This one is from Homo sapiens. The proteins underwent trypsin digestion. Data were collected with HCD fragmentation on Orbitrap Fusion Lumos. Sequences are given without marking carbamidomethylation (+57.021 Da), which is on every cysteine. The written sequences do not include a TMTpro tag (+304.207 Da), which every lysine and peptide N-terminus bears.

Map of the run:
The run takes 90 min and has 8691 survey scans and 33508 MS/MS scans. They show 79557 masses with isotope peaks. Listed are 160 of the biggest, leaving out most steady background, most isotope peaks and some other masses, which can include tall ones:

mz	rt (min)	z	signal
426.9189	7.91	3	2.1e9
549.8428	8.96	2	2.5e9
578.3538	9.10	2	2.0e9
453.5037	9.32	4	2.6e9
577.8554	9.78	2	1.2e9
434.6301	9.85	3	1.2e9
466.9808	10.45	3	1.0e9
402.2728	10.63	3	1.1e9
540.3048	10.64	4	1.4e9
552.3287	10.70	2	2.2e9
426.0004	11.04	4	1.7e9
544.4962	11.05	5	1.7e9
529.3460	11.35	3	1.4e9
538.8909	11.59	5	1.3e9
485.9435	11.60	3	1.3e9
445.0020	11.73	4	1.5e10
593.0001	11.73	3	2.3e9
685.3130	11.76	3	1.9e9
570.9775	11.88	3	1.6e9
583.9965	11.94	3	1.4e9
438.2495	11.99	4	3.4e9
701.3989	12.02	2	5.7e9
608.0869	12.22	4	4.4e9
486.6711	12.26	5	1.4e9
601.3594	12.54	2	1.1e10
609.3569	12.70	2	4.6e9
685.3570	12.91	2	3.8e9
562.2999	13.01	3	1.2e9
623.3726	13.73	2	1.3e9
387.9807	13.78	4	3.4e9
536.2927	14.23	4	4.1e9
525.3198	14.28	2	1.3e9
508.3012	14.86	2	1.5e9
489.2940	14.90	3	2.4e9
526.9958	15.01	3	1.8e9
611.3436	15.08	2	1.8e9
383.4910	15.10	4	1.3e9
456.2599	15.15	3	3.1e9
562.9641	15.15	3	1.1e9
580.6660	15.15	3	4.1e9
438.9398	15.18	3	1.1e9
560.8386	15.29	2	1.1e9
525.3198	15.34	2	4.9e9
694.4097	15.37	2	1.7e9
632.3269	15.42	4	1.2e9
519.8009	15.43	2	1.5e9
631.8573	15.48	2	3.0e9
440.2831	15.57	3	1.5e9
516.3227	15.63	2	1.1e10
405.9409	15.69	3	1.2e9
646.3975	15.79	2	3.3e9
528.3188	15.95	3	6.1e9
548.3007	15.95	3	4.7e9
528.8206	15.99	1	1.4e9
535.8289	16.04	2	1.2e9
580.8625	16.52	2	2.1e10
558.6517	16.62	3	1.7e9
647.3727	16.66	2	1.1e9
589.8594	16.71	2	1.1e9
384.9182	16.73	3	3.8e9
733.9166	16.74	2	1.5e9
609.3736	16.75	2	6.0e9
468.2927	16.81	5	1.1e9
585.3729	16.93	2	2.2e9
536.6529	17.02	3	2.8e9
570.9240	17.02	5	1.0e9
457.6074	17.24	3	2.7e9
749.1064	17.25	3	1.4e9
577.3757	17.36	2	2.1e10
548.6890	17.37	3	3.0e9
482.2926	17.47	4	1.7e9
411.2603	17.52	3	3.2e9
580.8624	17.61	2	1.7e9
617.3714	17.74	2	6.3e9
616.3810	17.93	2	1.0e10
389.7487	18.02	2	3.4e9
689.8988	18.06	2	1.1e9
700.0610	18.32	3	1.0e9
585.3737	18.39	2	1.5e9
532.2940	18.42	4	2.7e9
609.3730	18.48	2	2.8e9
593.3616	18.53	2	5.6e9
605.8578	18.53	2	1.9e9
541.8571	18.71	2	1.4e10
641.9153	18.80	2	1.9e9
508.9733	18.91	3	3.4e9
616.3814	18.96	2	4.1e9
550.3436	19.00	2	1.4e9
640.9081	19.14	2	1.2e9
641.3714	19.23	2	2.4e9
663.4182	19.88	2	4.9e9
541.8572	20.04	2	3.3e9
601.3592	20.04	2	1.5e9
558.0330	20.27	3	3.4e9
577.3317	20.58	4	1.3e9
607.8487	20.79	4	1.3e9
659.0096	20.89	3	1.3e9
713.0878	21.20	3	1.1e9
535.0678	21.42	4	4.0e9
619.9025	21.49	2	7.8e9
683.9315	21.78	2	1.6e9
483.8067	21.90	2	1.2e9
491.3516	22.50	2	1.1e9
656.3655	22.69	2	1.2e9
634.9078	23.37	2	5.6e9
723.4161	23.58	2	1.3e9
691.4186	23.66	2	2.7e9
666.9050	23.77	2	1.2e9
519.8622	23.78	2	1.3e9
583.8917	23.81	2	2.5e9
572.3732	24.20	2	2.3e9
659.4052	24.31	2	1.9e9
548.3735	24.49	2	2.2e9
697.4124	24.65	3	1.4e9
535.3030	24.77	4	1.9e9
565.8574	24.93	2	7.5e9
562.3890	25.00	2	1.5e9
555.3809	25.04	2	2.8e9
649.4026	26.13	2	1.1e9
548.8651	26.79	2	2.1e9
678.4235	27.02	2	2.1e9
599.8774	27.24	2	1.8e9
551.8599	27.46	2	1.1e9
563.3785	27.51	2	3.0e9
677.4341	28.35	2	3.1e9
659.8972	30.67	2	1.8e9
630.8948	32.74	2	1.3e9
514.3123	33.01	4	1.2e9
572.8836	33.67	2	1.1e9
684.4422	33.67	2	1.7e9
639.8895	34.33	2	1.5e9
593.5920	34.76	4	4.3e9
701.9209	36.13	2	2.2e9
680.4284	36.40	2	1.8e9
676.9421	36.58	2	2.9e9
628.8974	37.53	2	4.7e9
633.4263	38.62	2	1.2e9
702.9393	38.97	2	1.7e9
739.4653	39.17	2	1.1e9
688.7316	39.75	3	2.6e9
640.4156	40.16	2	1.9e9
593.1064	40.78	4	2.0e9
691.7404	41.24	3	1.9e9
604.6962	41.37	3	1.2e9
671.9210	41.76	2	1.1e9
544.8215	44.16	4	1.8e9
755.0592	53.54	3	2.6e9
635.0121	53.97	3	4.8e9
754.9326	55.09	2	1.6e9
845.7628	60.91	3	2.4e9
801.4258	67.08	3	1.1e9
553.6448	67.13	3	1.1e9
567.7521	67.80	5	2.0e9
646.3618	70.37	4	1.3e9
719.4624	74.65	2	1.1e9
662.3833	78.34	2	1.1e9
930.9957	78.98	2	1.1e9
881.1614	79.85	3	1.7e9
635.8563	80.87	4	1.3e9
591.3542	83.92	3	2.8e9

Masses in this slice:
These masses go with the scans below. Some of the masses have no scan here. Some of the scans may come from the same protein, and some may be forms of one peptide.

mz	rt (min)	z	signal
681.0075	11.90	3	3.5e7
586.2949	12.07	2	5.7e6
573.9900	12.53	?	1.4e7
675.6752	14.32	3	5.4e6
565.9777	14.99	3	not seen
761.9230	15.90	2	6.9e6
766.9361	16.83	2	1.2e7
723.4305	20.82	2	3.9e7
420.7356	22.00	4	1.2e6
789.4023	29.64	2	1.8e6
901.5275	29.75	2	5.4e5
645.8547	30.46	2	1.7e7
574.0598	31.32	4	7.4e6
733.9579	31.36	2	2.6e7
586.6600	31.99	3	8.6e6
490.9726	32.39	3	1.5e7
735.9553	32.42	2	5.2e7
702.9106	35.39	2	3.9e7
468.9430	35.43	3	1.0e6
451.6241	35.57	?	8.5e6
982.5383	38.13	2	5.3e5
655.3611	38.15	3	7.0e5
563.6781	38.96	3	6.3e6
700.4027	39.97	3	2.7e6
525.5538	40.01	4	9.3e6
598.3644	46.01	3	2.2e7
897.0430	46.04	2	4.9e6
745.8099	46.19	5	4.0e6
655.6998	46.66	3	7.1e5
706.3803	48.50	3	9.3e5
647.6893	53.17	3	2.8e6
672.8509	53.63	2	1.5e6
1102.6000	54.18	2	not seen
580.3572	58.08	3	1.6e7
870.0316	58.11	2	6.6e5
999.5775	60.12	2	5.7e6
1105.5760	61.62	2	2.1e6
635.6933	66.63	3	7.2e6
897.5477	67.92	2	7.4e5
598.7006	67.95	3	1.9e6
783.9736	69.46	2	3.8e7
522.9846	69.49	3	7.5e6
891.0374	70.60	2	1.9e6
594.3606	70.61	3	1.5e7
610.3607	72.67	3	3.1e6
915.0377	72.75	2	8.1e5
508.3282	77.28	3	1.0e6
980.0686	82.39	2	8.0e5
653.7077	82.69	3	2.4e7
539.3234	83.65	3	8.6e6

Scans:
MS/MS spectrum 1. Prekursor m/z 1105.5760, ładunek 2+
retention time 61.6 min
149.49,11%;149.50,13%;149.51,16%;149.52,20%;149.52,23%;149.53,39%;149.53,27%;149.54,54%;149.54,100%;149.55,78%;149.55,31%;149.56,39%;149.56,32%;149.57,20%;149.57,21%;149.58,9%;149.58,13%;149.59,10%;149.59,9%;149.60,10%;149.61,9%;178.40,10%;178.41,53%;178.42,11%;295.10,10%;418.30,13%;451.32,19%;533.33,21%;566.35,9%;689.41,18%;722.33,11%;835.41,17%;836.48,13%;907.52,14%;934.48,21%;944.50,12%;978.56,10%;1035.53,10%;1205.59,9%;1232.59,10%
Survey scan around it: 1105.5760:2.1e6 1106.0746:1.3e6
Matches:
1. IDGVFAACQSGSFDK: very strong
Source protein: Replication factor C subunit 4 (RFC4, P35249)
Peak assignments: 451.32 is y1; 566.35 is y2; 944.50 is y6; 1232.59 is y8; 418.30 is b1; 533.33 is b2; 689.41 is b4; 836.48 is b5; 907.52 is b6; 978.56 is b7

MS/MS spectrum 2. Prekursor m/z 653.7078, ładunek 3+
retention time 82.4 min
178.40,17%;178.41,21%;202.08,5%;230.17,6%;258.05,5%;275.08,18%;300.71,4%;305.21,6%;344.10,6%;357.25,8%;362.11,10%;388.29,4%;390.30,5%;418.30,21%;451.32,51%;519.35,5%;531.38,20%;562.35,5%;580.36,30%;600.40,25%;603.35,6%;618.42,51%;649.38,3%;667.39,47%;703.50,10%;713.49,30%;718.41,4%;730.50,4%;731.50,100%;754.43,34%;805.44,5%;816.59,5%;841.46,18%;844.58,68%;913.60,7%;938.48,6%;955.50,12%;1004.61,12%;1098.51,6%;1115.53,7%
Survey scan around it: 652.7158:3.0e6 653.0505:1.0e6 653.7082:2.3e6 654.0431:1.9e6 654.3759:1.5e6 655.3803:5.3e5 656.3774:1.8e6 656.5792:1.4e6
Matches:
1. ILSLICNSSSEK: very strong
Source protein: Phospholipase A-2-activating protein (PLAA, Q9Y263)
Peak assignments: 451.32 is y1; 580.36 is y2; 667.39 is y3; 754.43 is y4; 841.46 is y5; 955.50 is y6; 1115.53 is y7; 418.30 is b1; 531.38 is b2; 618.42 is b3; 731.50 is b4; 844.58 is b5; 1004.61 is b6; 562.35 is y2-H2O; 649.38 is y3-H2O; 938.48 is y6-NH3; 1098.51 is y7-NH3; 600.40 is b3-H2O; 713.49 is b4-H2O; 390.30 is a1; 703.50 is a4; 816.59 is a5; 202.08 is internal-NS; 275.08 is internal-CN; 344.10 is internal-CNS-H2O; 362.11 is internal-CNS; 305.21 is intact tag

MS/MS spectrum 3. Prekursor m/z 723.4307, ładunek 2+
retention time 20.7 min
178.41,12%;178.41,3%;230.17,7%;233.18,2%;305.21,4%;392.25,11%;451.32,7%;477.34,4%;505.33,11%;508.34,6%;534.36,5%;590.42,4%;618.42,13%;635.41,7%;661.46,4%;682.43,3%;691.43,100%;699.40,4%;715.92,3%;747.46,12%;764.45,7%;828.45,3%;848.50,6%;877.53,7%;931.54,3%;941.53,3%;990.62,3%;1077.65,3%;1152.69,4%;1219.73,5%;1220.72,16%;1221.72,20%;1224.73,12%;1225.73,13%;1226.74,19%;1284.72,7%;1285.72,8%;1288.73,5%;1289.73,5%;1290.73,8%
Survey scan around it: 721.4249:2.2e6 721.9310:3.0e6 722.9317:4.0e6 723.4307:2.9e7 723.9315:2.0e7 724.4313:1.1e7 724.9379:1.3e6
Matches:
1. SIIETM[Oxidation]K: very strong
Source protein: SH3 domain-containing kinase-binding protein 1 (SH3KBP1, Q96B97)
Peak assignments: 451.32 is y1; 699.40 is y3; 828.45 is y4; 941.53 is y5; 392.25 is b1; 505.33 is b2; 618.42 is b3; 747.46 is b4; 848.50 is b5; 534.36 is y2-CH4SO; 635.41 is y3-CH4SO; 764.45 is y4-CH4SO; 877.53 is y5-CH4SO; 990.62 is y6-CH4SO; 931.54 is b6-CH4SO; 477.34 is a2; 590.42 is a3; 691.43 is parent-CH4SO 2+; 305.21 is intact tag

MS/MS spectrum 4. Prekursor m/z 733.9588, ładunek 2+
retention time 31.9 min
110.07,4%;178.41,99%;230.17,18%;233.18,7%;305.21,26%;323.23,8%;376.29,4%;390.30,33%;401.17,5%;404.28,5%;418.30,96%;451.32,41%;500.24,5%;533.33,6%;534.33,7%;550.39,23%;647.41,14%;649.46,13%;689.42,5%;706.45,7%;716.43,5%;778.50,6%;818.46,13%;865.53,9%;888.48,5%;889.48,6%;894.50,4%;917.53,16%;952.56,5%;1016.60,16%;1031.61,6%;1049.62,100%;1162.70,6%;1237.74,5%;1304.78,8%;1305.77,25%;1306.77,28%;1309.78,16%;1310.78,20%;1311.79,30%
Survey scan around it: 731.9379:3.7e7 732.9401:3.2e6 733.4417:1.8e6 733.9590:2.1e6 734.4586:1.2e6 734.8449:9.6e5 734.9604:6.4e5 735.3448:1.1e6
Matches:
1. LPSSEVVK: very strong
Source protein: TRAF-interacting protein with FHA domain-containing protein A (TIFA, Q96CG3)
Peak assignments: 451.32 is y1; 550.39 is y2; 649.46 is y3; 778.50 is y4; 865.53 is y5; 952.56 is y6; 1049.62 is y7; 418.30 is b1; 689.42 is b4; 818.46 is b5; 917.53 is b6; 1016.60 is b7; 1031.61 is y7-H2O; 390.30 is a1; 401.17 is internal-PSSE; 500.24 is internal-PSSEV; 305.21 is intact tag

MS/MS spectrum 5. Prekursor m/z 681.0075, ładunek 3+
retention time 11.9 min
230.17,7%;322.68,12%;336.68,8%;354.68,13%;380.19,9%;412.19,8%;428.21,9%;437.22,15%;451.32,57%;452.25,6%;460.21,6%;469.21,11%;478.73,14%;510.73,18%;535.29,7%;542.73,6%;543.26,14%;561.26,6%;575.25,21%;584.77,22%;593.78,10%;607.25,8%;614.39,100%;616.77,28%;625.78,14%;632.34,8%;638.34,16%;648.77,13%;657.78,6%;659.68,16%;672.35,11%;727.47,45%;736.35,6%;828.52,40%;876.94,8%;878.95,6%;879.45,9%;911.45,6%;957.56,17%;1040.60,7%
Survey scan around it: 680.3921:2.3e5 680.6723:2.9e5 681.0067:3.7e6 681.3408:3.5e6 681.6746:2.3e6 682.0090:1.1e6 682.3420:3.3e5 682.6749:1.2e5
Matches:
1. M[Dioxidation]MHSNM[Oxidation]ETLYK: moderate
2. MM[Dioxidation]HSNM[Oxidation]ETLYK: very weak
Same sequence; the site is what is uncertain.
Source protein: Protein diaphanous homolog 1 (DIAPH1, O60610)
Peak assignments, assuming the first: 451.32 is y1; 614.39 is y2; 727.47 is y3; 828.52 is y4; 957.56 is y5; 736.35 is b3; 412.19 is b4 2+; 469.21 is b5 2+; 542.73 is b6 2+; 607.25 is b7 2+; 657.78 is b8 2+; 1040.60 is y6-CH4SO; 460.21 is b5-H2O 2+; 648.77 is b8-H2O 2+; 659.68 is parent-CH4SO 3+

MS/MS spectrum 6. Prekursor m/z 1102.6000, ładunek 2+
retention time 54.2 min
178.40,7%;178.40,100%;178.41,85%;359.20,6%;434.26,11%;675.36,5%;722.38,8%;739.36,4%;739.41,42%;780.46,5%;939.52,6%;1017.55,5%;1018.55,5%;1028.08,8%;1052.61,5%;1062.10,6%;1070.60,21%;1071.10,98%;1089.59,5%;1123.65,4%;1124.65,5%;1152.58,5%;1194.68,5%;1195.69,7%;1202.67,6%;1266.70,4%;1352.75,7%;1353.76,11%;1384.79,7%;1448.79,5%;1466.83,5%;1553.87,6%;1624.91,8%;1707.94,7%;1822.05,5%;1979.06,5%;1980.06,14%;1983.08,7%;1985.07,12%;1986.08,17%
Matches:
1. EM[Oxidation]ASLSAAAITVPPSVPSR: very strong
Source protein: Protein diaphanous homolog 1 (DIAPH1, O60610)
Peak assignments: 359.20 is y3; 739.41 is y7; 939.52 is y9; 1052.61 is y10; 1123.65 is y11; 1194.68 is y12; 1352.75 is y14; 434.26 is b1; 739.36 is b4; 1152.58 is b9; 722.38 is y7-NH3; 675.36 is b4-CH4SO; 1017.55 is b8-CH4SO; 1070.60 is parent-CH4SO 2+; 1018.55 is b8-CH4SO M+1; 1124.65 is y11 M+1; 1195.69 is y12 M+1; 1353.76 is y14 M+1

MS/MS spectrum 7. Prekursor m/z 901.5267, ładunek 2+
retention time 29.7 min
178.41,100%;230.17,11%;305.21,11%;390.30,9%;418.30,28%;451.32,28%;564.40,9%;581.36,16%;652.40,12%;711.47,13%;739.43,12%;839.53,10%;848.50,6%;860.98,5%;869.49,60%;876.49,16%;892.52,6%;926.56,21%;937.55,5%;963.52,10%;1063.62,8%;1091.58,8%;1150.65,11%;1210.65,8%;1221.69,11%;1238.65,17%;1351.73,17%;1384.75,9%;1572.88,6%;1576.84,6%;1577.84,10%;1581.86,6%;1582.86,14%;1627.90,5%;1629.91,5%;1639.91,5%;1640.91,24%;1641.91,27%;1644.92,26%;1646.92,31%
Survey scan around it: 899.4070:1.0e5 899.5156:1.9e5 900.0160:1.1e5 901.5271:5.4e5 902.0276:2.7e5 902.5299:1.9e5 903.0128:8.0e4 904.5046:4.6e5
Matches:
1. LYASHSQFIK: very strong
Source protein: ADP-ribose pyrophosphatase, mitochondrial (NUDT9, Q9BW91)
Peak assignments: 451.32 is y1; 564.40 is y2; 711.47 is y3; 839.53 is y4; 926.56 is y5; 1063.62 is y6; 1150.65 is y7; 1221.69 is y8; 1384.75 is y9; 418.30 is b1; 581.36 is b2; 652.40 is b3; 739.43 is b4; 876.49 is b5; 963.52 is b6; 1091.58 is b7; 1238.65 is b8; 1351.73 is b9; 390.30 is a1; 848.50 is a5; 1210.65 is a8; 892.52 is parent-H2O 2+; 305.21 is intact tag

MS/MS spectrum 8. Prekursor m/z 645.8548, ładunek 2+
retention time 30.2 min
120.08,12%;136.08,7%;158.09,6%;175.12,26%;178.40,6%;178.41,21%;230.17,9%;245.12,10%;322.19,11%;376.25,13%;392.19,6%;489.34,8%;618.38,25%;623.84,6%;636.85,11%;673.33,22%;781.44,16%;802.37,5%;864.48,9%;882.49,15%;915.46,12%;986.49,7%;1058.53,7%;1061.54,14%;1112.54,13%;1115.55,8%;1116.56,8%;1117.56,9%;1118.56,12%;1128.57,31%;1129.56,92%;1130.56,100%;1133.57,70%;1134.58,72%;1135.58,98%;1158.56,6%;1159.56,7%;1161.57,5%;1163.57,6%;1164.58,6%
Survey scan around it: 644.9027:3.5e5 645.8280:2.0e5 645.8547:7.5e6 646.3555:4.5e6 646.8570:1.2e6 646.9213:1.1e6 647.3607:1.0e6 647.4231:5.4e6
Matches:
1. ALEYTFSR: very strong
Source protein: Sodium/potassium-transporting ATPase subunit beta-3 (ATP1B3, P54709)
Peak assignments: 175.12 is y1; 673.33 is y5; 802.37 is y6; 915.46 is y7; 376.25 is b1; 489.34 is b2; 618.38 is b3; 781.44 is b4; 882.49 is b5; 158.09 is y1-NH3; 245.12 is y2-NH3; 392.19 is y3-NH3; 864.48 is b5-H2O; 636.85 is parent-H2O 2+; 120.08 is F immonium; 136.08 is Y immonium

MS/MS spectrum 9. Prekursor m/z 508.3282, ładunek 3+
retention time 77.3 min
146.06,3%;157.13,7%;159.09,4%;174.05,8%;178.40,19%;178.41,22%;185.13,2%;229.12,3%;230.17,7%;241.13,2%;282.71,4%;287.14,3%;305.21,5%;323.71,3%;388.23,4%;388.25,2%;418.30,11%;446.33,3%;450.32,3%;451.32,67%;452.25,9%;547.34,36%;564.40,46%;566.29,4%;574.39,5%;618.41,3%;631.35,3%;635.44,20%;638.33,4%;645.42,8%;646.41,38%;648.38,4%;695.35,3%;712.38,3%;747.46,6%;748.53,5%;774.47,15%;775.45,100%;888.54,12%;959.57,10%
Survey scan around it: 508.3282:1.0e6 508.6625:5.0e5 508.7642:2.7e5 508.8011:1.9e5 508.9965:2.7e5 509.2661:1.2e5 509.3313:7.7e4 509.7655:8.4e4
Matches:
1. LEVELALK: moderate
2. LEVEIAIK: very weak
Leucine and isoleucine cannot be told apart here.
Source protein: RB1-inducible coiled-coil protein 1 (RB1CC1, Q8TDY2) (or a close relative)
Peak assignments, assuming the first: 451.32 is y1; 564.40 is y2; 282.71 is y2 2+; 635.44 is y3; 748.53 is y4; 418.30 is b1; 547.34 is b2; 646.41 is b3; 775.45 is b4; 888.54 is b5; 959.57 is b6; 618.41 is a3; 747.46 is a4; 157.13 is internal-LA-CO; 185.13 is internal-LA; 229.12 is internal-EV; 305.21 is intact tag

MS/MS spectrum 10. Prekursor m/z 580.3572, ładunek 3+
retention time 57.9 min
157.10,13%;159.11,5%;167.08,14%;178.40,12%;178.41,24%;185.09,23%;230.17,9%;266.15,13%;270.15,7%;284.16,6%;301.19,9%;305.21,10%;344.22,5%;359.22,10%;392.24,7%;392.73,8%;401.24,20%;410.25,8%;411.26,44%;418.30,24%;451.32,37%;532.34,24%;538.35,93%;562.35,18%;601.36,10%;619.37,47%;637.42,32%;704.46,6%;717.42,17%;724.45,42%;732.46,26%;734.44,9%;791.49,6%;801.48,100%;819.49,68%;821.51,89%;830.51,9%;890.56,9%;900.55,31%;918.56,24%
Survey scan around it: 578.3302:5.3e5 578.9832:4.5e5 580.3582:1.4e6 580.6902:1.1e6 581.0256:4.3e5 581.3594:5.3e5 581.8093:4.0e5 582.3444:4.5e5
Matches:
1. LNSLSVPSVSK: very strong
Source protein: Guided entry of tail-anchored proteins factor CAMLG (CAMLG, P49069)
Peak assignments: 451.32 is y1; 538.35 is y2; 637.42 is y3; 724.45 is y4; 821.51 is y5; 411.26 is y5 2+; 418.30 is b1; 532.34 is b2; 619.37 is b3; 732.46 is b4; 819.49 is b5; 918.56 is b6; 601.36 is b3-H2O; 801.48 is b5-H2O; 900.55 is b6-H2O; 704.46 is a4; 791.49 is a5; 890.56 is a6; 157.10 is internal-PS-CO; 167.08 is internal-PS-H2O; 185.09 is internal-PS; 266.15 is internal-SVP-H2O; 284.16 is internal-SVP; 305.21 is intact tag

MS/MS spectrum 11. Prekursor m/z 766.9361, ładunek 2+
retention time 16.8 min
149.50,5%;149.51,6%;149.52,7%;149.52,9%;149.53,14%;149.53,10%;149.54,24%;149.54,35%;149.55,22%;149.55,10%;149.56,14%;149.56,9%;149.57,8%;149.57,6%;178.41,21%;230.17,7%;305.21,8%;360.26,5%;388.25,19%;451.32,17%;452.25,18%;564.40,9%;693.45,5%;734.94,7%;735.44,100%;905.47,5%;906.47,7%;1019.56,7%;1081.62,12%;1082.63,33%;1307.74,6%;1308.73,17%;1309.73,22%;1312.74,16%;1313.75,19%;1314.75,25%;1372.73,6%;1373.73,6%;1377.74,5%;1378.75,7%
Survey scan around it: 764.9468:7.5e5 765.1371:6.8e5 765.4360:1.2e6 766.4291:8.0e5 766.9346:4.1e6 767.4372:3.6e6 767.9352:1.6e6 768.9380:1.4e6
Matches:
1. M[Oxidation]PYQEIK: strong
Source protein: Protein diaphanous homolog 1 (DIAPH1, O60610)
Peak assignments: 451.32 is y1; 564.40 is y2; 693.45 is y3; 1081.62 is y6; 452.25 is b1; 905.47 is b5-CH4SO; 734.94 is parent-CH4SO 2+; 305.21 is intact tag

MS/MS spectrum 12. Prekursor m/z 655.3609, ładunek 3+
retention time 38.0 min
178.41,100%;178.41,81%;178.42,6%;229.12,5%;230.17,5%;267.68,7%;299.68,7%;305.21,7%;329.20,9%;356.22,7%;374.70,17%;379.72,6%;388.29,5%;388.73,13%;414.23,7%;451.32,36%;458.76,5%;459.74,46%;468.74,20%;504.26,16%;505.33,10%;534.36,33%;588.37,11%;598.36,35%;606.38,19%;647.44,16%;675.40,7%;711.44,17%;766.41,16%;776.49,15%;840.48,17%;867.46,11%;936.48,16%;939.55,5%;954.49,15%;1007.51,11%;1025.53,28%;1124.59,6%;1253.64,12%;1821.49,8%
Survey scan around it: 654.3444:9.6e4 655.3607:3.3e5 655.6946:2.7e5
Matches:
1. SLTCTSAVEIM[Oxidation]K: very strong
Source protein: Ribosomal protein S6 kinase alpha-5 (RPS6KA5, O75582)
Peak assignments: 451.32 is y1; 598.36 is y2; 299.68 is y2 2+; 711.44 is y3; 356.22 is y3 2+; 840.48 is y4; 939.55 is y5; 505.33 is b2; 606.38 is b3; 766.41 is b4; 867.46 is b5; 954.49 is b6; 1025.53 is b7; 1124.59 is b8; 1253.64 is b9; 534.36 is y2-CH4SO; 267.68 is y2-CH4SO 2+; 647.44 is y3-CH4SO; 776.49 is y4-CH4SO; 588.37 is b3-H2O; 936.48 is b6-H2O; 1007.51 is b7-H2O; 305.21 is intact tag

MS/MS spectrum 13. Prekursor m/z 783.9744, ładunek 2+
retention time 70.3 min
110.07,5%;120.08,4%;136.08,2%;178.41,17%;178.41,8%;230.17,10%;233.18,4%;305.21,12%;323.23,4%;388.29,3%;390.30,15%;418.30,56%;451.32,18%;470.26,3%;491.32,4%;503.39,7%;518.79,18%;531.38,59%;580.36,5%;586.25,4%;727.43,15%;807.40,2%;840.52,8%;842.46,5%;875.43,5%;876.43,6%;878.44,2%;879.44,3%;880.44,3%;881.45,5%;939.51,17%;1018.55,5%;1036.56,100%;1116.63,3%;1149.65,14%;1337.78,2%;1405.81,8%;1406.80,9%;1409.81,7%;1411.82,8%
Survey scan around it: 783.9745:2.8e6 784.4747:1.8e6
Matches:
1. LLPPDFEK: very strong
Source protein: SH3 domain-containing kinase-binding protein 1 (SH3KBP1, Q96B97)
Peak assignments: 451.32 is y1; 580.36 is y2; 727.43 is y3; 842.46 is y4; 939.51 is y5; 470.26 is y5 2+; 1036.56 is y6; 518.79 is y6 2+; 1149.65 is y7; 418.30 is b1; 531.38 is b2; 840.52 is b5; 1116.63 is b7; 1018.55 is y6-H2O; 390.30 is a1; 503.39 is a2; 586.25 is internal-PPDFE; 120.08 is F immonium; 305.21 is intact tag

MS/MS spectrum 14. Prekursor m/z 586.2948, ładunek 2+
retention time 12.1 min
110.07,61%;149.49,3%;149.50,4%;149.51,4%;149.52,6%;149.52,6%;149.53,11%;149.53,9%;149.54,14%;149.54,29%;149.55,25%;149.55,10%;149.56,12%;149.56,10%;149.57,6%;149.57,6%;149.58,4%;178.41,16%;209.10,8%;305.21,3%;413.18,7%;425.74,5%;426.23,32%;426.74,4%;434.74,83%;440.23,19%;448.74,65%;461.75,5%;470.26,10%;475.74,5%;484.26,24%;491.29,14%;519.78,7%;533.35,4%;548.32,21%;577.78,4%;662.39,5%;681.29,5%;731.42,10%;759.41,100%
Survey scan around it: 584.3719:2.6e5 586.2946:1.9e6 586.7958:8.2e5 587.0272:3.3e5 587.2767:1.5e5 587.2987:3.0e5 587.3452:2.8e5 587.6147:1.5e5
Matches:
1. WGPNHAAD: very strong
Source protein: ADP-ribose pyrophosphatase, mitochondrial (NUDT9, Q9BW91)
Peak assignments: 413.18 is y4; 681.29 is y7; 491.29 is b1; 548.32 is b2; 759.41 is b4; 448.74 is b5 2+; 484.26 is b6 2+; 519.78 is b7 2+; 440.23 is b5-NH3 2+; 475.74 is b6-NH3 2+; 731.42 is a4; 577.78 is parent-NH3 2+; 209.10 is internal-HA; 110.07 is H immonium; 305.21 is intact tag

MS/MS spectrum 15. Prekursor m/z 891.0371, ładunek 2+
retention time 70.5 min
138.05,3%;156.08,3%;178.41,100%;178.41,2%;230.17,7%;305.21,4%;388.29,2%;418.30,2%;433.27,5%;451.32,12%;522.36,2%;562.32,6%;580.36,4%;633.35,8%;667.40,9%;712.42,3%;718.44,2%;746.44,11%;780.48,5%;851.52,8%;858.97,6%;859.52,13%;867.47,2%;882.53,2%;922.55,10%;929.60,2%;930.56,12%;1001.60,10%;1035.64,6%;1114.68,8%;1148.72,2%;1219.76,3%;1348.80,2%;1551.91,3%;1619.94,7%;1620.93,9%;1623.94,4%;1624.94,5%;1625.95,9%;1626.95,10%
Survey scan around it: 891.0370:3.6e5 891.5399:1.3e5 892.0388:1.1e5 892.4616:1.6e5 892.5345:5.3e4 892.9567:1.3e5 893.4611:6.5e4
Matches:
1. QEALLAAISEK: very strong
Source protein: ELKS/Rab6-interacting/CAST family member 1 (ERC1, Q8IUD2) (or a close relative)
Peak assignments: 451.32 is y1; 580.36 is y2; 667.40 is y3; 780.48 is y4; 851.52 is y5; 922.55 is y6; 1035.64 is y7; 1148.72 is y8; 1219.76 is y9; 1348.80 is y10; 433.27 is b1; 562.32 is b2; 633.35 is b3; 746.44 is b4; 859.52 is b5; 930.56 is b6; 1001.60 is b7; 1114.68 is b8; 718.44 is a4; 882.53 is parent-NH3 2+; 305.21 is intact tag

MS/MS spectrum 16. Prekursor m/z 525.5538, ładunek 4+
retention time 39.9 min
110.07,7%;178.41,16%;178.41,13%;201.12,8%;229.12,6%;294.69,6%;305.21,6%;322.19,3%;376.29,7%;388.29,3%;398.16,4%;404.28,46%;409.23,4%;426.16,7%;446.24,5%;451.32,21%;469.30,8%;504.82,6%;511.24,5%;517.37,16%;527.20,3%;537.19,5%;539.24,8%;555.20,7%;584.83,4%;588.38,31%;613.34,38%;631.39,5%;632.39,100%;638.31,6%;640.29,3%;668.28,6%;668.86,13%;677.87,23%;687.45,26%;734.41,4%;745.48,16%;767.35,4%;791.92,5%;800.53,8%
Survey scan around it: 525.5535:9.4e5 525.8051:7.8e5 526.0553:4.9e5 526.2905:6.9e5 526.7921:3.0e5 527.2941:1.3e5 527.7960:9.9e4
Matches:
1. VIDIEGCAHIVHK: very strong
Source protein: Cystathionine gamma-lyase (CTH, P32929)
Peak assignments: 451.32 is y1; 588.38 is y2; 294.69 is y2 2+; 687.45 is y3; 800.53 is y4; 469.30 is y5 2+; 504.82 is y6 2+; 584.83 is y7 2+; 613.34 is y8 2+; 409.23 is y8 3+; 677.87 is y9 2+; 734.41 is y10 2+; 791.92 is y11 2+; 404.28 is b1; 517.37 is b2; 632.39 is b3; 745.48 is b4; 668.86 is y9-H2O 2+; 376.29 is a1; 201.12 is internal-ID-CO; 229.12 is internal-ID; 322.19 is internal-AHI; 426.16 is internal-GCAH; 110.07 is H immonium; 305.21 is intact tag

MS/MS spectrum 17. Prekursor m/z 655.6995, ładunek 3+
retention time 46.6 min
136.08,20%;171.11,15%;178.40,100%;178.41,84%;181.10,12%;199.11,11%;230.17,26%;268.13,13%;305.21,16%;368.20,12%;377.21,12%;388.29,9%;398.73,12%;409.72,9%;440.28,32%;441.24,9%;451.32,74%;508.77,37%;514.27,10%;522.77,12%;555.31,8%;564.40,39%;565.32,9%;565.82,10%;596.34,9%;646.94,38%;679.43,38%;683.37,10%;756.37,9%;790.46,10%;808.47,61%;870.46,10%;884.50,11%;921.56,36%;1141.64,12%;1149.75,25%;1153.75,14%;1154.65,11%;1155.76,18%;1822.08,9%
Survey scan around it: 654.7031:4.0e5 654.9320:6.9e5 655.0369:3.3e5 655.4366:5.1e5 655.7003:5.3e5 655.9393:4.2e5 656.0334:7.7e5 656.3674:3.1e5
Matches:
1. PTSYAGYIEDLK: very strong
Source protein: Sodium/potassium-transporting ATPase subunit beta-3 (ATP1B3, P54709)
Peak assignments: 451.32 is y1; 564.40 is y2; 679.43 is y3; 808.47 is y4; 921.56 is y5; 1141.64 is y7; 790.46 is y4-H2O; 136.08 is Y immonium; 305.21 is intact tag

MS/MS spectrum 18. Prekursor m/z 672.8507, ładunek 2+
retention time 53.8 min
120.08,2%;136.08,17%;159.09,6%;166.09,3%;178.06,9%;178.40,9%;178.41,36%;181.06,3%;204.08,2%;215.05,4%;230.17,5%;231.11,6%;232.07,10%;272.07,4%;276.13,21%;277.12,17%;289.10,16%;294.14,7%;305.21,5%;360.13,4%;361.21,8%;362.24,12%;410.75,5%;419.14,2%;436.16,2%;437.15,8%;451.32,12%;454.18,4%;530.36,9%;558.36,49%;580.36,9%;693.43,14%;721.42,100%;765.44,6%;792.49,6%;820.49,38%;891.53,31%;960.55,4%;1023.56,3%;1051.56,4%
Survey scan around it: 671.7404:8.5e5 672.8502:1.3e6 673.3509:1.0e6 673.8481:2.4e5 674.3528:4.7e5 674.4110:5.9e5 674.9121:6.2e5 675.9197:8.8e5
Matches:
1. GPVYVACQF: very strong
Source protein: Sodium/potassium-transporting ATPase subunit beta-3 (ATP1B3, P54709)
Peak assignments: 166.09 is y1; 294.14 is y2; 454.18 is y3; 362.24 is b1; 558.36 is b3; 721.42 is b4; 820.49 is b5; 891.53 is b6; 1051.56 is b7; 276.13 is y2-H2O; 277.12 is y2-NH3; 436.16 is y3-H2O; 437.15 is y3-NH3; 530.36 is a3; 693.43 is a4; 792.49 is a5; 1023.56 is a7; 204.08 is internal-AC-CO; 232.07 is internal-AC; 289.10 is internal-CQ; 360.13 is internal-ACQ; 120.08 is F immonium; 136.08 is Y immonium; 305.21 is intact tag

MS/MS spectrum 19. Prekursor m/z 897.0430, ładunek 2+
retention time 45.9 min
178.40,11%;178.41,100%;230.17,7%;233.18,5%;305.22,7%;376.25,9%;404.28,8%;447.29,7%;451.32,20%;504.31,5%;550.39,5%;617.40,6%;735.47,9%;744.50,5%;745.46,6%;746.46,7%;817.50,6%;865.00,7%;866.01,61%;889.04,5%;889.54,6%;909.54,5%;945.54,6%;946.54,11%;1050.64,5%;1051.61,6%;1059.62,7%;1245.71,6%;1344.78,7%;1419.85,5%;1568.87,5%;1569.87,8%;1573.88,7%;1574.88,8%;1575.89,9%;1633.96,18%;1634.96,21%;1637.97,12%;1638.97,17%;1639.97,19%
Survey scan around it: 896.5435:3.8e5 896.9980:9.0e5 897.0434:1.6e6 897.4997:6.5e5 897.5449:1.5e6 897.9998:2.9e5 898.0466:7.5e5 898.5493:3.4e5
Matches:
1. AAGLQAEIGQVK: strong
Source protein: ELKS/Rab6-interacting/CAST family member 1 (ERC1, Q8IUD2)
Peak assignments: 451.32 is y1; 550.39 is y2; 735.47 is y4; 376.25 is b1; 447.29 is b2; 504.31 is b3; 617.40 is b4; 745.46 is b5; 945.54 is b7; 305.22 is intact tag

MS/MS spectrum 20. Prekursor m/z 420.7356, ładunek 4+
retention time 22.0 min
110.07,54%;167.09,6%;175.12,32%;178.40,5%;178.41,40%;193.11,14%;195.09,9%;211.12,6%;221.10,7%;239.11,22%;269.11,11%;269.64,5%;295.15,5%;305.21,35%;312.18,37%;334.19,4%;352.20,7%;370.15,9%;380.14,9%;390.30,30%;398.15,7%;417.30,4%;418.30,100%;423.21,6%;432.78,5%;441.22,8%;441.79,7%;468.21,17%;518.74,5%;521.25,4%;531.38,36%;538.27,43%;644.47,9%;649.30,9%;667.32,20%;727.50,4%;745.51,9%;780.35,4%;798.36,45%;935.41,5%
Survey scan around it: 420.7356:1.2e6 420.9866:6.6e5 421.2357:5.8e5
Matches:
1. LILTHMEPEHR: very strong
Source protein: TELO2-interacting protein 2 (TTI2, Q6NXR4)
Peak assignments: 175.12 is y1; 312.18 is y2; 441.22 is y3; 538.27 is y4; 269.64 is y4 2+; 667.32 is y5; 798.36 is y6; 935.41 is y7; 468.21 is y7 2+; 518.74 is y8 2+; 418.30 is b1; 531.38 is b2; 644.47 is b3; 745.51 is b4; 441.79 is b5 2+; 295.15 is y2-NH3; 423.21 is y3-H2O; 521.25 is y4-NH3; 649.30 is y5-H2O; 780.35 is y6-H2O; 727.50 is b4-H2O; 432.78 is b5-H2O 2+; 390.30 is a1; 211.12 is internal-TH-CO; 221.10 is internal-TH-H2O; 239.11 is internal-TH; 269.11 is internal-HM; 334.19 is internal-LTH-H2O; 352.20 is internal-LTH; 370.15 is internal-THM; 380.14 is internal-HME-H2O; 398.15 is internal-HME; 110.07 is H immonium; 305.21 is intact tag

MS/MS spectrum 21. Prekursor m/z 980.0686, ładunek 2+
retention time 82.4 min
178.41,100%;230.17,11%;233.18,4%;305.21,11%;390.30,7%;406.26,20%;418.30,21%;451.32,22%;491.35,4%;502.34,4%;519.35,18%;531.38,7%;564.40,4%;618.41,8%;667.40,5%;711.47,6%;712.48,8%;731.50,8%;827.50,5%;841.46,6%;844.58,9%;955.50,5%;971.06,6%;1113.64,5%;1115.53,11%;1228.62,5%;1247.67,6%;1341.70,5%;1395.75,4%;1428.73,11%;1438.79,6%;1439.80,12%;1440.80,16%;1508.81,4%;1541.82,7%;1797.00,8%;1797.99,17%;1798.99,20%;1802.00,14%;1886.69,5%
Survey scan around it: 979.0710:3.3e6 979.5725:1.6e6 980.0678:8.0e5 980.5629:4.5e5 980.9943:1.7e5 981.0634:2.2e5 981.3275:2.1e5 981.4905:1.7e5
Same neutral mass as scan 2, in a different charge state and at about the same time. Recurring here: that scan's b3, b4, b5, y1, y3, y5, y6 and y7.
Matches:
1. ILSLICNSSSEK: strong
Source protein: Phospholipase A-2-activating protein (PLAA, Q9Y263)
Peak assignments: 451.32 is y1; 667.40 is y3; 841.46 is y5; 955.50 is y6; 1115.53 is y7; 1228.62 is y8; 1341.70 is y9; 1428.73 is y10; 1541.82 is y11; 418.30 is b1; 531.38 is b2; 618.41 is b3; 731.50 is b4; 844.58 is b5; 390.30 is a1; 305.21 is intact tag

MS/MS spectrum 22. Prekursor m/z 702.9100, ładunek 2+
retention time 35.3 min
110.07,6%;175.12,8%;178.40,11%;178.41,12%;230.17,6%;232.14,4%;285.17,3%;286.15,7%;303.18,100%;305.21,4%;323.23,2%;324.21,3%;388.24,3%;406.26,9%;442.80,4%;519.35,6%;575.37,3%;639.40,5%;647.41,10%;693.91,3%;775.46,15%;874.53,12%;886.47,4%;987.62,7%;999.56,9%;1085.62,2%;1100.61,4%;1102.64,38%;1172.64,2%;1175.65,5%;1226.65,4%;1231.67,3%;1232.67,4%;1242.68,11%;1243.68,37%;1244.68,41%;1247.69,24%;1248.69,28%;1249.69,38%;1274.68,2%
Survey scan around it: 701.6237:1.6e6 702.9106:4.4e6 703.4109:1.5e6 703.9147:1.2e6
Matches:
1. TLQQVLDQR: very strong
Source protein: DNA fragmentation factor subunit alpha (DFFA, O00273)
Peak assignments: 175.12 is y1; 303.18 is y2; 886.47 is y7; 999.56 is y8; 406.26 is b1; 519.35 is b2; 647.41 is b3; 775.46 is b4; 874.53 is b5; 987.62 is b6; 1102.64 is b7; 285.17 is y2-H2O; 286.15 is y2-NH3; 1085.62 is b7-NH3; 693.91 is parent-H2O 2+; 305.21 is intact tag

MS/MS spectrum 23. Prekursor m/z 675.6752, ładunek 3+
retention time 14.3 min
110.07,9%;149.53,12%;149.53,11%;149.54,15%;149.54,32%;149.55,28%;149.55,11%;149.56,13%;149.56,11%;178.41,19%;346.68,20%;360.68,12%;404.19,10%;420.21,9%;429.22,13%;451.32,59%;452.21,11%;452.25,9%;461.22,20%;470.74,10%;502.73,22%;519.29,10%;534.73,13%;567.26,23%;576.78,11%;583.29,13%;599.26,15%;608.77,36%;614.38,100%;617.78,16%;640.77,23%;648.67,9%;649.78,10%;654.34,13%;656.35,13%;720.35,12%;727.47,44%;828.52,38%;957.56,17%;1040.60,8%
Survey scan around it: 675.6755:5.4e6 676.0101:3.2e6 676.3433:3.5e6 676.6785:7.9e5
Matches:
1. M[Oxidation]MHSNM[Oxidation]ETLYK: very strong
Source protein: Protein diaphanous homolog 1 (DIAPH1, O60610)
Peak assignments: 451.32 is y1; 614.38 is y2; 727.47 is y3; 828.52 is y4; 957.56 is y5; 452.25 is b1; 583.29 is b2; 720.35 is b3; 360.68 is b3 2+; 404.19 is b4 2+; 461.22 is b5 2+; 534.73 is b6 2+; 599.26 is b7 2+; 649.78 is b8 2+; 1040.60 is y6-CH4SO; 519.29 is b2-CH4SO; 656.35 is b3-CH4SO; 452.21 is b5-H2O 2+; 640.77 is b8-H2O 2+; 654.34 is parent-CH4SO 3+; 110.07 is H immonium

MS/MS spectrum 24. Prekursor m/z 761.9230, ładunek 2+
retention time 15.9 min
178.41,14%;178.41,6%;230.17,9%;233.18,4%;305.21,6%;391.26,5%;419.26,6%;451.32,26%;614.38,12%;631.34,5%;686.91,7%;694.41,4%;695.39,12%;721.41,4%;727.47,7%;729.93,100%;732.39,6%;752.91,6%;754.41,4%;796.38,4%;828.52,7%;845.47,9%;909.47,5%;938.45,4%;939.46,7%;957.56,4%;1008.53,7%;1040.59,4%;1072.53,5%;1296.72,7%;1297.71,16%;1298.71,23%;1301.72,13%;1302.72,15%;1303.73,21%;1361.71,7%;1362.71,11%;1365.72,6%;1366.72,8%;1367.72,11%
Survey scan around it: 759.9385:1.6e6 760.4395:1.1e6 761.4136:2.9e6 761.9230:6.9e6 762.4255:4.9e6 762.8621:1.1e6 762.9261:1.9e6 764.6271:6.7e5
Relative to scan 23, the neutral mass is about 502.17 Da lighter. The peaks in common include scan 23's y1, y2, y3, y4 and y5.
Matches:
1. NM[Oxidation]ETLYK: very strong
Source protein: Protein diaphanous homolog 1 (DIAPH1, O60610)
Peak assignments: 451.32 is y1; 614.38 is y2; 727.47 is y3; 828.52 is y4; 957.56 is y5; 419.26 is b1; 796.38 is b4; 909.47 is b5; 1072.53 is b6; 1040.59 is y6-CH4SO; 631.34 is b3-CH4SO; 732.39 is b4-CH4SO; 845.47 is b5-CH4SO; 1008.53 is b6-CH4SO; 391.26 is a1; 729.93 is parent-CH4SO 2+; 752.91 is parent-H2O 2+; 305.21 is intact tag

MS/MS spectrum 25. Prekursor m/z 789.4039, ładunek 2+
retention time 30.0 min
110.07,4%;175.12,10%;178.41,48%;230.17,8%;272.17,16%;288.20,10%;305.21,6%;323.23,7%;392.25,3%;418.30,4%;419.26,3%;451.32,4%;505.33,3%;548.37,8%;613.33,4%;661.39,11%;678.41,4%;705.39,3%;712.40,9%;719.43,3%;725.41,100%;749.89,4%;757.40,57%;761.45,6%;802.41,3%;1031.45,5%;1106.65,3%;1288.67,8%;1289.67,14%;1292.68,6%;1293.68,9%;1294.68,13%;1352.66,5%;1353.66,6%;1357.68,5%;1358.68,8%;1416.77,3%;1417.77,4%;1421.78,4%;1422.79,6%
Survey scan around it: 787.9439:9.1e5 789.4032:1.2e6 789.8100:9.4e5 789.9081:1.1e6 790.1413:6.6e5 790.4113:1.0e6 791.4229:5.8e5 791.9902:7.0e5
Matches:
1. SAM[Oxidation]M[Oxidation]YIQELR: strong
Source protein: Protein diaphanous homolog 1 (DIAPH1, O60610)
Peak assignments: 175.12 is y1; 288.20 is y2; 392.25 is b1; 757.40 is parent-CH4SO 2+; 305.21 is intact tag

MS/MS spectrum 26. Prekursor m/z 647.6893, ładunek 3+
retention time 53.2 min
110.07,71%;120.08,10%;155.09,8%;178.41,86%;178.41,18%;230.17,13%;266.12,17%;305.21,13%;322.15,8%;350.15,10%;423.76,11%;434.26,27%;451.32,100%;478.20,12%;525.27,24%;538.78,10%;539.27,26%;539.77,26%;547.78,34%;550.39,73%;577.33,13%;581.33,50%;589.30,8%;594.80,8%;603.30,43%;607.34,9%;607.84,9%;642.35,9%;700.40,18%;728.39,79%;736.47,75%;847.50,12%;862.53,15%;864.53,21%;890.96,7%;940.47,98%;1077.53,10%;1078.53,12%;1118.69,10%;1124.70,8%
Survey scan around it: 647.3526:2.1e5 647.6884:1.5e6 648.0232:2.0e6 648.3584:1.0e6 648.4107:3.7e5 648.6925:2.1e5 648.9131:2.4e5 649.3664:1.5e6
Matches:
1. EFFPN[Deamidated]HQWVK: strong
Source protein: Tyrosine-protein phosphatase non-receptor type 1 (PTPN1, P18031)
Peak assignments: 451.32 is y1; 550.39 is y2; 736.47 is y3; 864.53 is y4; 607.34 is y7 2+; 434.26 is b1; 581.33 is b2; 728.39 is b3; 940.47 is b5; 1077.53 is b6; 539.27 is b6 2+; 603.30 is b7 2+; 847.50 is y4-NH3; 700.40 is a3; 266.12 is internal-HQ; 350.15 is internal-PN[Deamidated]H; 478.20 is internal-PN[Deamidated]HQ; 110.07 is H immonium; 120.08 is F immonium; 305.21 is intact tag; 539.77 is b6 2+ M+1; 607.84 is y7 2+ M+1; 1078.53 is b6 M+1

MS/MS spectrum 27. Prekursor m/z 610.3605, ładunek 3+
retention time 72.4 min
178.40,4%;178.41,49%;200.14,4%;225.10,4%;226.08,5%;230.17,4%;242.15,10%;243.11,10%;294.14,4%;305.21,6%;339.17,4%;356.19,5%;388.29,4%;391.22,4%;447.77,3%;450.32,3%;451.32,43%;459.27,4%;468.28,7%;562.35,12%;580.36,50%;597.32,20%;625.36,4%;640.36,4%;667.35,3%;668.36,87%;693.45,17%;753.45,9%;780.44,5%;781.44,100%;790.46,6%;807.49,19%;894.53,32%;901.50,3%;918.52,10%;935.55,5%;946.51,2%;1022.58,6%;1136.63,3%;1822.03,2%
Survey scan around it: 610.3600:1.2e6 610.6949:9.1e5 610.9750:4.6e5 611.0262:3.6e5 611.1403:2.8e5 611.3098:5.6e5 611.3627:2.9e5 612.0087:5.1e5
Matches:
1. YEAIIQNLEK: very strong
Source protein: RB1-inducible coiled-coil protein 1 (RB1CC1, Q8TDY2)
Peak assignments: 451.32 is y1; 580.36 is y2; 693.45 is y3; 807.49 is y4; 935.55 is y5; 468.28 is b1; 597.32 is b2; 668.36 is b3; 781.44 is b4; 894.53 is b5; 1022.58 is b6; 1136.63 is b7; 562.35 is y2-H2O; 790.46 is y4-NH3; 918.52 is y5-NH3; 459.27 is y5-H2O 2+; 640.36 is a3; 753.45 is a4; 242.15 is internal-IQ; 243.11 is internal-QN; 356.19 is internal-IQN; 305.21 is intact tag

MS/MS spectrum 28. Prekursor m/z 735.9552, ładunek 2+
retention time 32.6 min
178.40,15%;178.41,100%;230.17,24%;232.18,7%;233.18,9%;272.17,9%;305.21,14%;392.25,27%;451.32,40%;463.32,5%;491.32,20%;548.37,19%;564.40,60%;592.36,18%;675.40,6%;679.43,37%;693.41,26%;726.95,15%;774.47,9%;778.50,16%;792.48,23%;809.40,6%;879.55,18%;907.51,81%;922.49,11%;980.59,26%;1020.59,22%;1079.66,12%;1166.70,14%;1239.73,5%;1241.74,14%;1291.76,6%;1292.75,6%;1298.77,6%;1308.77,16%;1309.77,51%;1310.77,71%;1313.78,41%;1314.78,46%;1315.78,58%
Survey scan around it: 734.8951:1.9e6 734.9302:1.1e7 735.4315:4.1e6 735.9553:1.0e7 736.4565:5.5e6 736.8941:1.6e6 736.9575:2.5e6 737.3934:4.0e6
Matches:
1. SVTTVDLK: very strong
Source protein: Chloride intracellular channel protein 4 (CLIC4, Q9Y696)
Peak assignments: 451.32 is y1; 564.40 is y2; 679.43 is y3; 778.50 is y4; 879.55 is y5; 980.59 is y6; 1079.66 is y7; 392.25 is b1; 491.32 is b2; 592.36 is b3; 693.41 is b4; 792.48 is b5; 907.51 is b6; 1020.59 is b7; 675.40 is b4-H2O; 774.47 is b5-H2O; 463.32 is a2; 726.95 is parent-H2O 2+; 305.21 is intact tag

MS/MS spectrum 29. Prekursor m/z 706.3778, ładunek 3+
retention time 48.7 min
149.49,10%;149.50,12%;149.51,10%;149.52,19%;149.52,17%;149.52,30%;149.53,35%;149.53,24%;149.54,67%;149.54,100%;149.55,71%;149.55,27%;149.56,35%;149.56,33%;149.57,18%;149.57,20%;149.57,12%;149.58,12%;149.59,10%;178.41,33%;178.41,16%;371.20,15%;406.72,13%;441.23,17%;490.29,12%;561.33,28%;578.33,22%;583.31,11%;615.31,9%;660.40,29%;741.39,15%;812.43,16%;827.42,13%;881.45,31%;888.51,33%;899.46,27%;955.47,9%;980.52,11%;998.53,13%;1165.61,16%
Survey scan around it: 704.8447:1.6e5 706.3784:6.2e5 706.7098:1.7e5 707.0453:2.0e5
Matches:
1. NAAVIDPLQFHM[Oxidation]GVER: very weak
Source protein: Ribosomal protein S6 kinase alpha-5 (RPS6KA5, O75582), if the peptide is right
Peak assignments: 615.31 is y10 2+; 490.29 is b2; 561.33 is b3; 660.40 is b4; 888.51 is b6; 827.42 is y7-CH4SO; 955.47 is y8-CH4SO; 1165.61 is y10-CH4SO; 583.31 is y10-CH4SO 2+

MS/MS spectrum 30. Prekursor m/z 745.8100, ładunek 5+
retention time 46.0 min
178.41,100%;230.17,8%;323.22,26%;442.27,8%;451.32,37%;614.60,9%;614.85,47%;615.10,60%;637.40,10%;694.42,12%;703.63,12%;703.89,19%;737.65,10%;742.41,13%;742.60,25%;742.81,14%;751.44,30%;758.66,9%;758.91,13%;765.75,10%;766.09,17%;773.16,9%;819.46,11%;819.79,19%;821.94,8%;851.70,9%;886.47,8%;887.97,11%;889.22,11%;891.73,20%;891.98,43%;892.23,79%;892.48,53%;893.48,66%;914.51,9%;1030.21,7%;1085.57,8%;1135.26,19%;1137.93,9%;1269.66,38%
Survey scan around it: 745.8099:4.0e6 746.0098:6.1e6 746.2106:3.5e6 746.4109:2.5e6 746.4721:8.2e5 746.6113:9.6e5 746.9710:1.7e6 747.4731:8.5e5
Matches: unassigned

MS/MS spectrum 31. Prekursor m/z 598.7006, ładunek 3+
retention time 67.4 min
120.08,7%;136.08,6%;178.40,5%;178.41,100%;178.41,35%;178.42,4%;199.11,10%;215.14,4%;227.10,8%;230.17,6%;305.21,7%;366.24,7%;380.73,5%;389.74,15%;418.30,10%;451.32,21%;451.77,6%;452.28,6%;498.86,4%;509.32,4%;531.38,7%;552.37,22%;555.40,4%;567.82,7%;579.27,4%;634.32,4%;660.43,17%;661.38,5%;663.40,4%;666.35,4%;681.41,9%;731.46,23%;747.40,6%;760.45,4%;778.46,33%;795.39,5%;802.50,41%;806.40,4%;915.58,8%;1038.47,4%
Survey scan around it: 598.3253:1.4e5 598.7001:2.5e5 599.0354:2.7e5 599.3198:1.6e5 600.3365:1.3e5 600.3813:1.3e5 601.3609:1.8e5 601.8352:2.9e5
Matches:
1. LLEAAITPETK: very strong
Source protein: Cystathionine gamma-lyase (CTH, P32929)
Peak assignments: 451.32 is y1; 552.37 is y2; 681.41 is y3; 778.46 is y4; 389.74 is y4 2+; 418.30 is b1; 531.38 is b2; 660.43 is b3; 731.46 is b4; 802.50 is b5; 915.58 is b6; 663.40 is y3-H2O; 760.45 is y4-H2O; 380.73 is y4-H2O 2+; 199.11 is internal-TP; 215.14 is internal-IT; 227.10 is internal-PE; 305.21 is intact tag

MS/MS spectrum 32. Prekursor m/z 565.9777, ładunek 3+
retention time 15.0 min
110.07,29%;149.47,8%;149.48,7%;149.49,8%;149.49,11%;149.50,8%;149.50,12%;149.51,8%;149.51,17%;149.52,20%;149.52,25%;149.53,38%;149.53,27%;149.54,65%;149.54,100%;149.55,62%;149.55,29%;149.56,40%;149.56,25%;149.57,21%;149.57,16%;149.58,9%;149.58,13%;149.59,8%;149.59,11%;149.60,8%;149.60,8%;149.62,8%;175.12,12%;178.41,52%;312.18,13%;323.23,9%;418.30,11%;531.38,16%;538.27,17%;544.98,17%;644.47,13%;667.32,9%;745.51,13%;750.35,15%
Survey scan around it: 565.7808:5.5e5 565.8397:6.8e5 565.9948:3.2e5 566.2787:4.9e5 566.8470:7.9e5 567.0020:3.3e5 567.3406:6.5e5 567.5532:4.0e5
Compared with scan 20, the neutral mass is about 16.00 Da heavier. Shared peaks include scan 20's b1, b2, b3, b4, y1, y2, y4 and y5.
Matches:
1. LILTHM[Oxidation]EPEHR: very strong
Source protein: TELO2-interacting protein 2 (TTI2, Q6NXR4)
Peak assignments: 175.12 is y1; 312.18 is y2; 538.27 is y4; 667.32 is y5; 418.30 is b1; 531.38 is b2; 644.47 is b3; 745.51 is b4; 750.35 is y6-CH4SO; 110.07 is H immonium

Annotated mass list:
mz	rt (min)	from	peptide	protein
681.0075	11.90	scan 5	M[Dioxidation]MHSNM[Oxidation]ETLYK (site uncertain)	DIAPH1
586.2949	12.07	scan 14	WGPNHAAD	NUDT9
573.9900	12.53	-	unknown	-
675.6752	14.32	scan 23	M[Oxidation]MHSNM[Oxidation]ETLYK	DIAPH1
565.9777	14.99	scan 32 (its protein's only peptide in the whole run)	LILTHM[Oxidation]EPEHR	TTI2 (rests on one peptide)
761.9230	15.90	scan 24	NM[Oxidation]ETLYK	DIAPH1
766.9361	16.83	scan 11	M[Oxidation]PYQEIK	DIAPH1
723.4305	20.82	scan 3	SIIETM[Oxidation]K	SH3KBP1
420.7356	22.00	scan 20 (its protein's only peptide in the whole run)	LILTHMEPEHR	TTI2 (rests on one peptide)
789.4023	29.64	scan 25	SAM[Oxidation]M[Oxidation]YIQELR	DIAPH1
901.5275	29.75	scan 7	LYASHSQFIK	NUDT9
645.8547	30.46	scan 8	ALEYTFSR	ATP1B3
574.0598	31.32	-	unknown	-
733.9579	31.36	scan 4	LPSSEVVK	TIFA
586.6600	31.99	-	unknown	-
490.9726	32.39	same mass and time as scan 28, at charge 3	SVTTVDLK	CLIC4
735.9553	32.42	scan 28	SVTTVDLK	CLIC4
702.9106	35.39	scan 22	TLQQVLDQR	DFFA
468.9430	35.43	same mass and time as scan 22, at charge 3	TLQQVLDQR	DFFA
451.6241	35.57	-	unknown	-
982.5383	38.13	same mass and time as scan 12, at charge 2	SLTCTSAVEIM[Oxidation]K	RPS6KA5
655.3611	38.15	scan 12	SLTCTSAVEIM[Oxidation]K	RPS6KA5
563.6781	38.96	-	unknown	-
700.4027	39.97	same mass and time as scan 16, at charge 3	VIDIEGCAHIVHK	CTH
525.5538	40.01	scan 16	VIDIEGCAHIVHK	CTH
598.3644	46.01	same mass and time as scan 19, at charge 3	AAGLQAEIGQVK	ERC1
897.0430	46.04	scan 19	AAGLQAEIGQVK	ERC1
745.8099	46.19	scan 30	unknown	-
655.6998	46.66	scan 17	PTSYAGYIEDLK	ATP1B3
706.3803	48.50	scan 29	NAAVIDPLQFHM[Oxidation]GVER (only a guess)	RPS6KA5, if the peptide is right
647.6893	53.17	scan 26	EFFPN[Deamidated]HQWVK	PTPN1
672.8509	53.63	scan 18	GPVYVACQF	ATP1B3
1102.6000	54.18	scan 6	EM[Oxidation]ASLSAAAITVPPSVPSR	DIAPH1
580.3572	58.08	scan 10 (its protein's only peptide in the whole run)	LNSLSVPSVSK	CAMLG (rests on one peptide)
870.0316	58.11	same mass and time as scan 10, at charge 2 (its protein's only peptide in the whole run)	LNSLSVPSVSK	CAMLG (rests on one peptide)
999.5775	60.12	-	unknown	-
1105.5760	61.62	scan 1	IDGVFAACQSGSFDK	RFC4
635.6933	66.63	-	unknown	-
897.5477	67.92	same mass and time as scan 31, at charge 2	LLEAAITPETK	CTH
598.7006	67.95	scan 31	LLEAAITPETK	CTH
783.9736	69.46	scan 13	LLPPDFEK	SH3KBP1
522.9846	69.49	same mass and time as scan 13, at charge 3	LLPPDFEK	SH3KBP1
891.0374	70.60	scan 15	QEALLAAISEK	ERC1 (or a close relative)
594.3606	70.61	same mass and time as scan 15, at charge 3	QEALLAAISEK	ERC1 (or a close relative)
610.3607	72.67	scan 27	YEAIIQNLEK	RB1CC1
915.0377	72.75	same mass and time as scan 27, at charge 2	YEAIIQNLEK	RB1CC1
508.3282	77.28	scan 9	LEVELALK (I or L uncertain)	RB1CC1 (or a close relative)
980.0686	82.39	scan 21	ILSLICNSSSEK	PLAA
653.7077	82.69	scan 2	ILSLICNSSSEK	PLAA
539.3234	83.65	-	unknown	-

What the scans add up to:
- Scans 3 and 13: 2 peptides of SH3 domain-containing kinase-binding protein 1 (SH3KBP1, Q96B97). These scans cover residues 325-332 and 621-627 of its 665 residues.
- Scans 5, 6, 11, 23, 24 and 25: 5 peptides of Protein diaphanous homolog 1 (DIAPH1, O60610). These scans cover residues 144-153, 561-579, 869-875 and 1106-1116 of its 1272 residues.
- Scans 7 and 14: 2 peptides of ADP-ribose pyrophosphatase, mitochondrial (NUDT9, Q9BW91). These scans cover residues 165-172 and 320-329 of its 350 residues.
- Scans 8, 17 and 18: 3 peptides of Sodium/potassium-transporting ATPase subunit beta-3 (ATP1B3, P54709). These scans cover residues 90-97, 100-111 and 138-146 of its 279 residues.
- Scans 9 and 27: 2 peptides of RB1-inducible coiled-coil protein 1 (RB1CC1, Q8TDY2). These scans cover residues 1060-1067 and 1205-1214 of its 1594 residues. 1 of the peptides could also come from a close relative.
- Scans 15 and 19: 2 peptides of ELKS/Rab6-interacting/CAST family member 1 (ERC1, Q8IUD2). These scans cover residues 461-472 and 928-938 of its 1116 residues. 1 of the peptides could also come from a close relative.
- Scans 16 and 31: 2 peptides of Cystathionine gamma-lyase (CTH, P32929). These scans cover residues 142-152 and 166-178 of its 405 residues.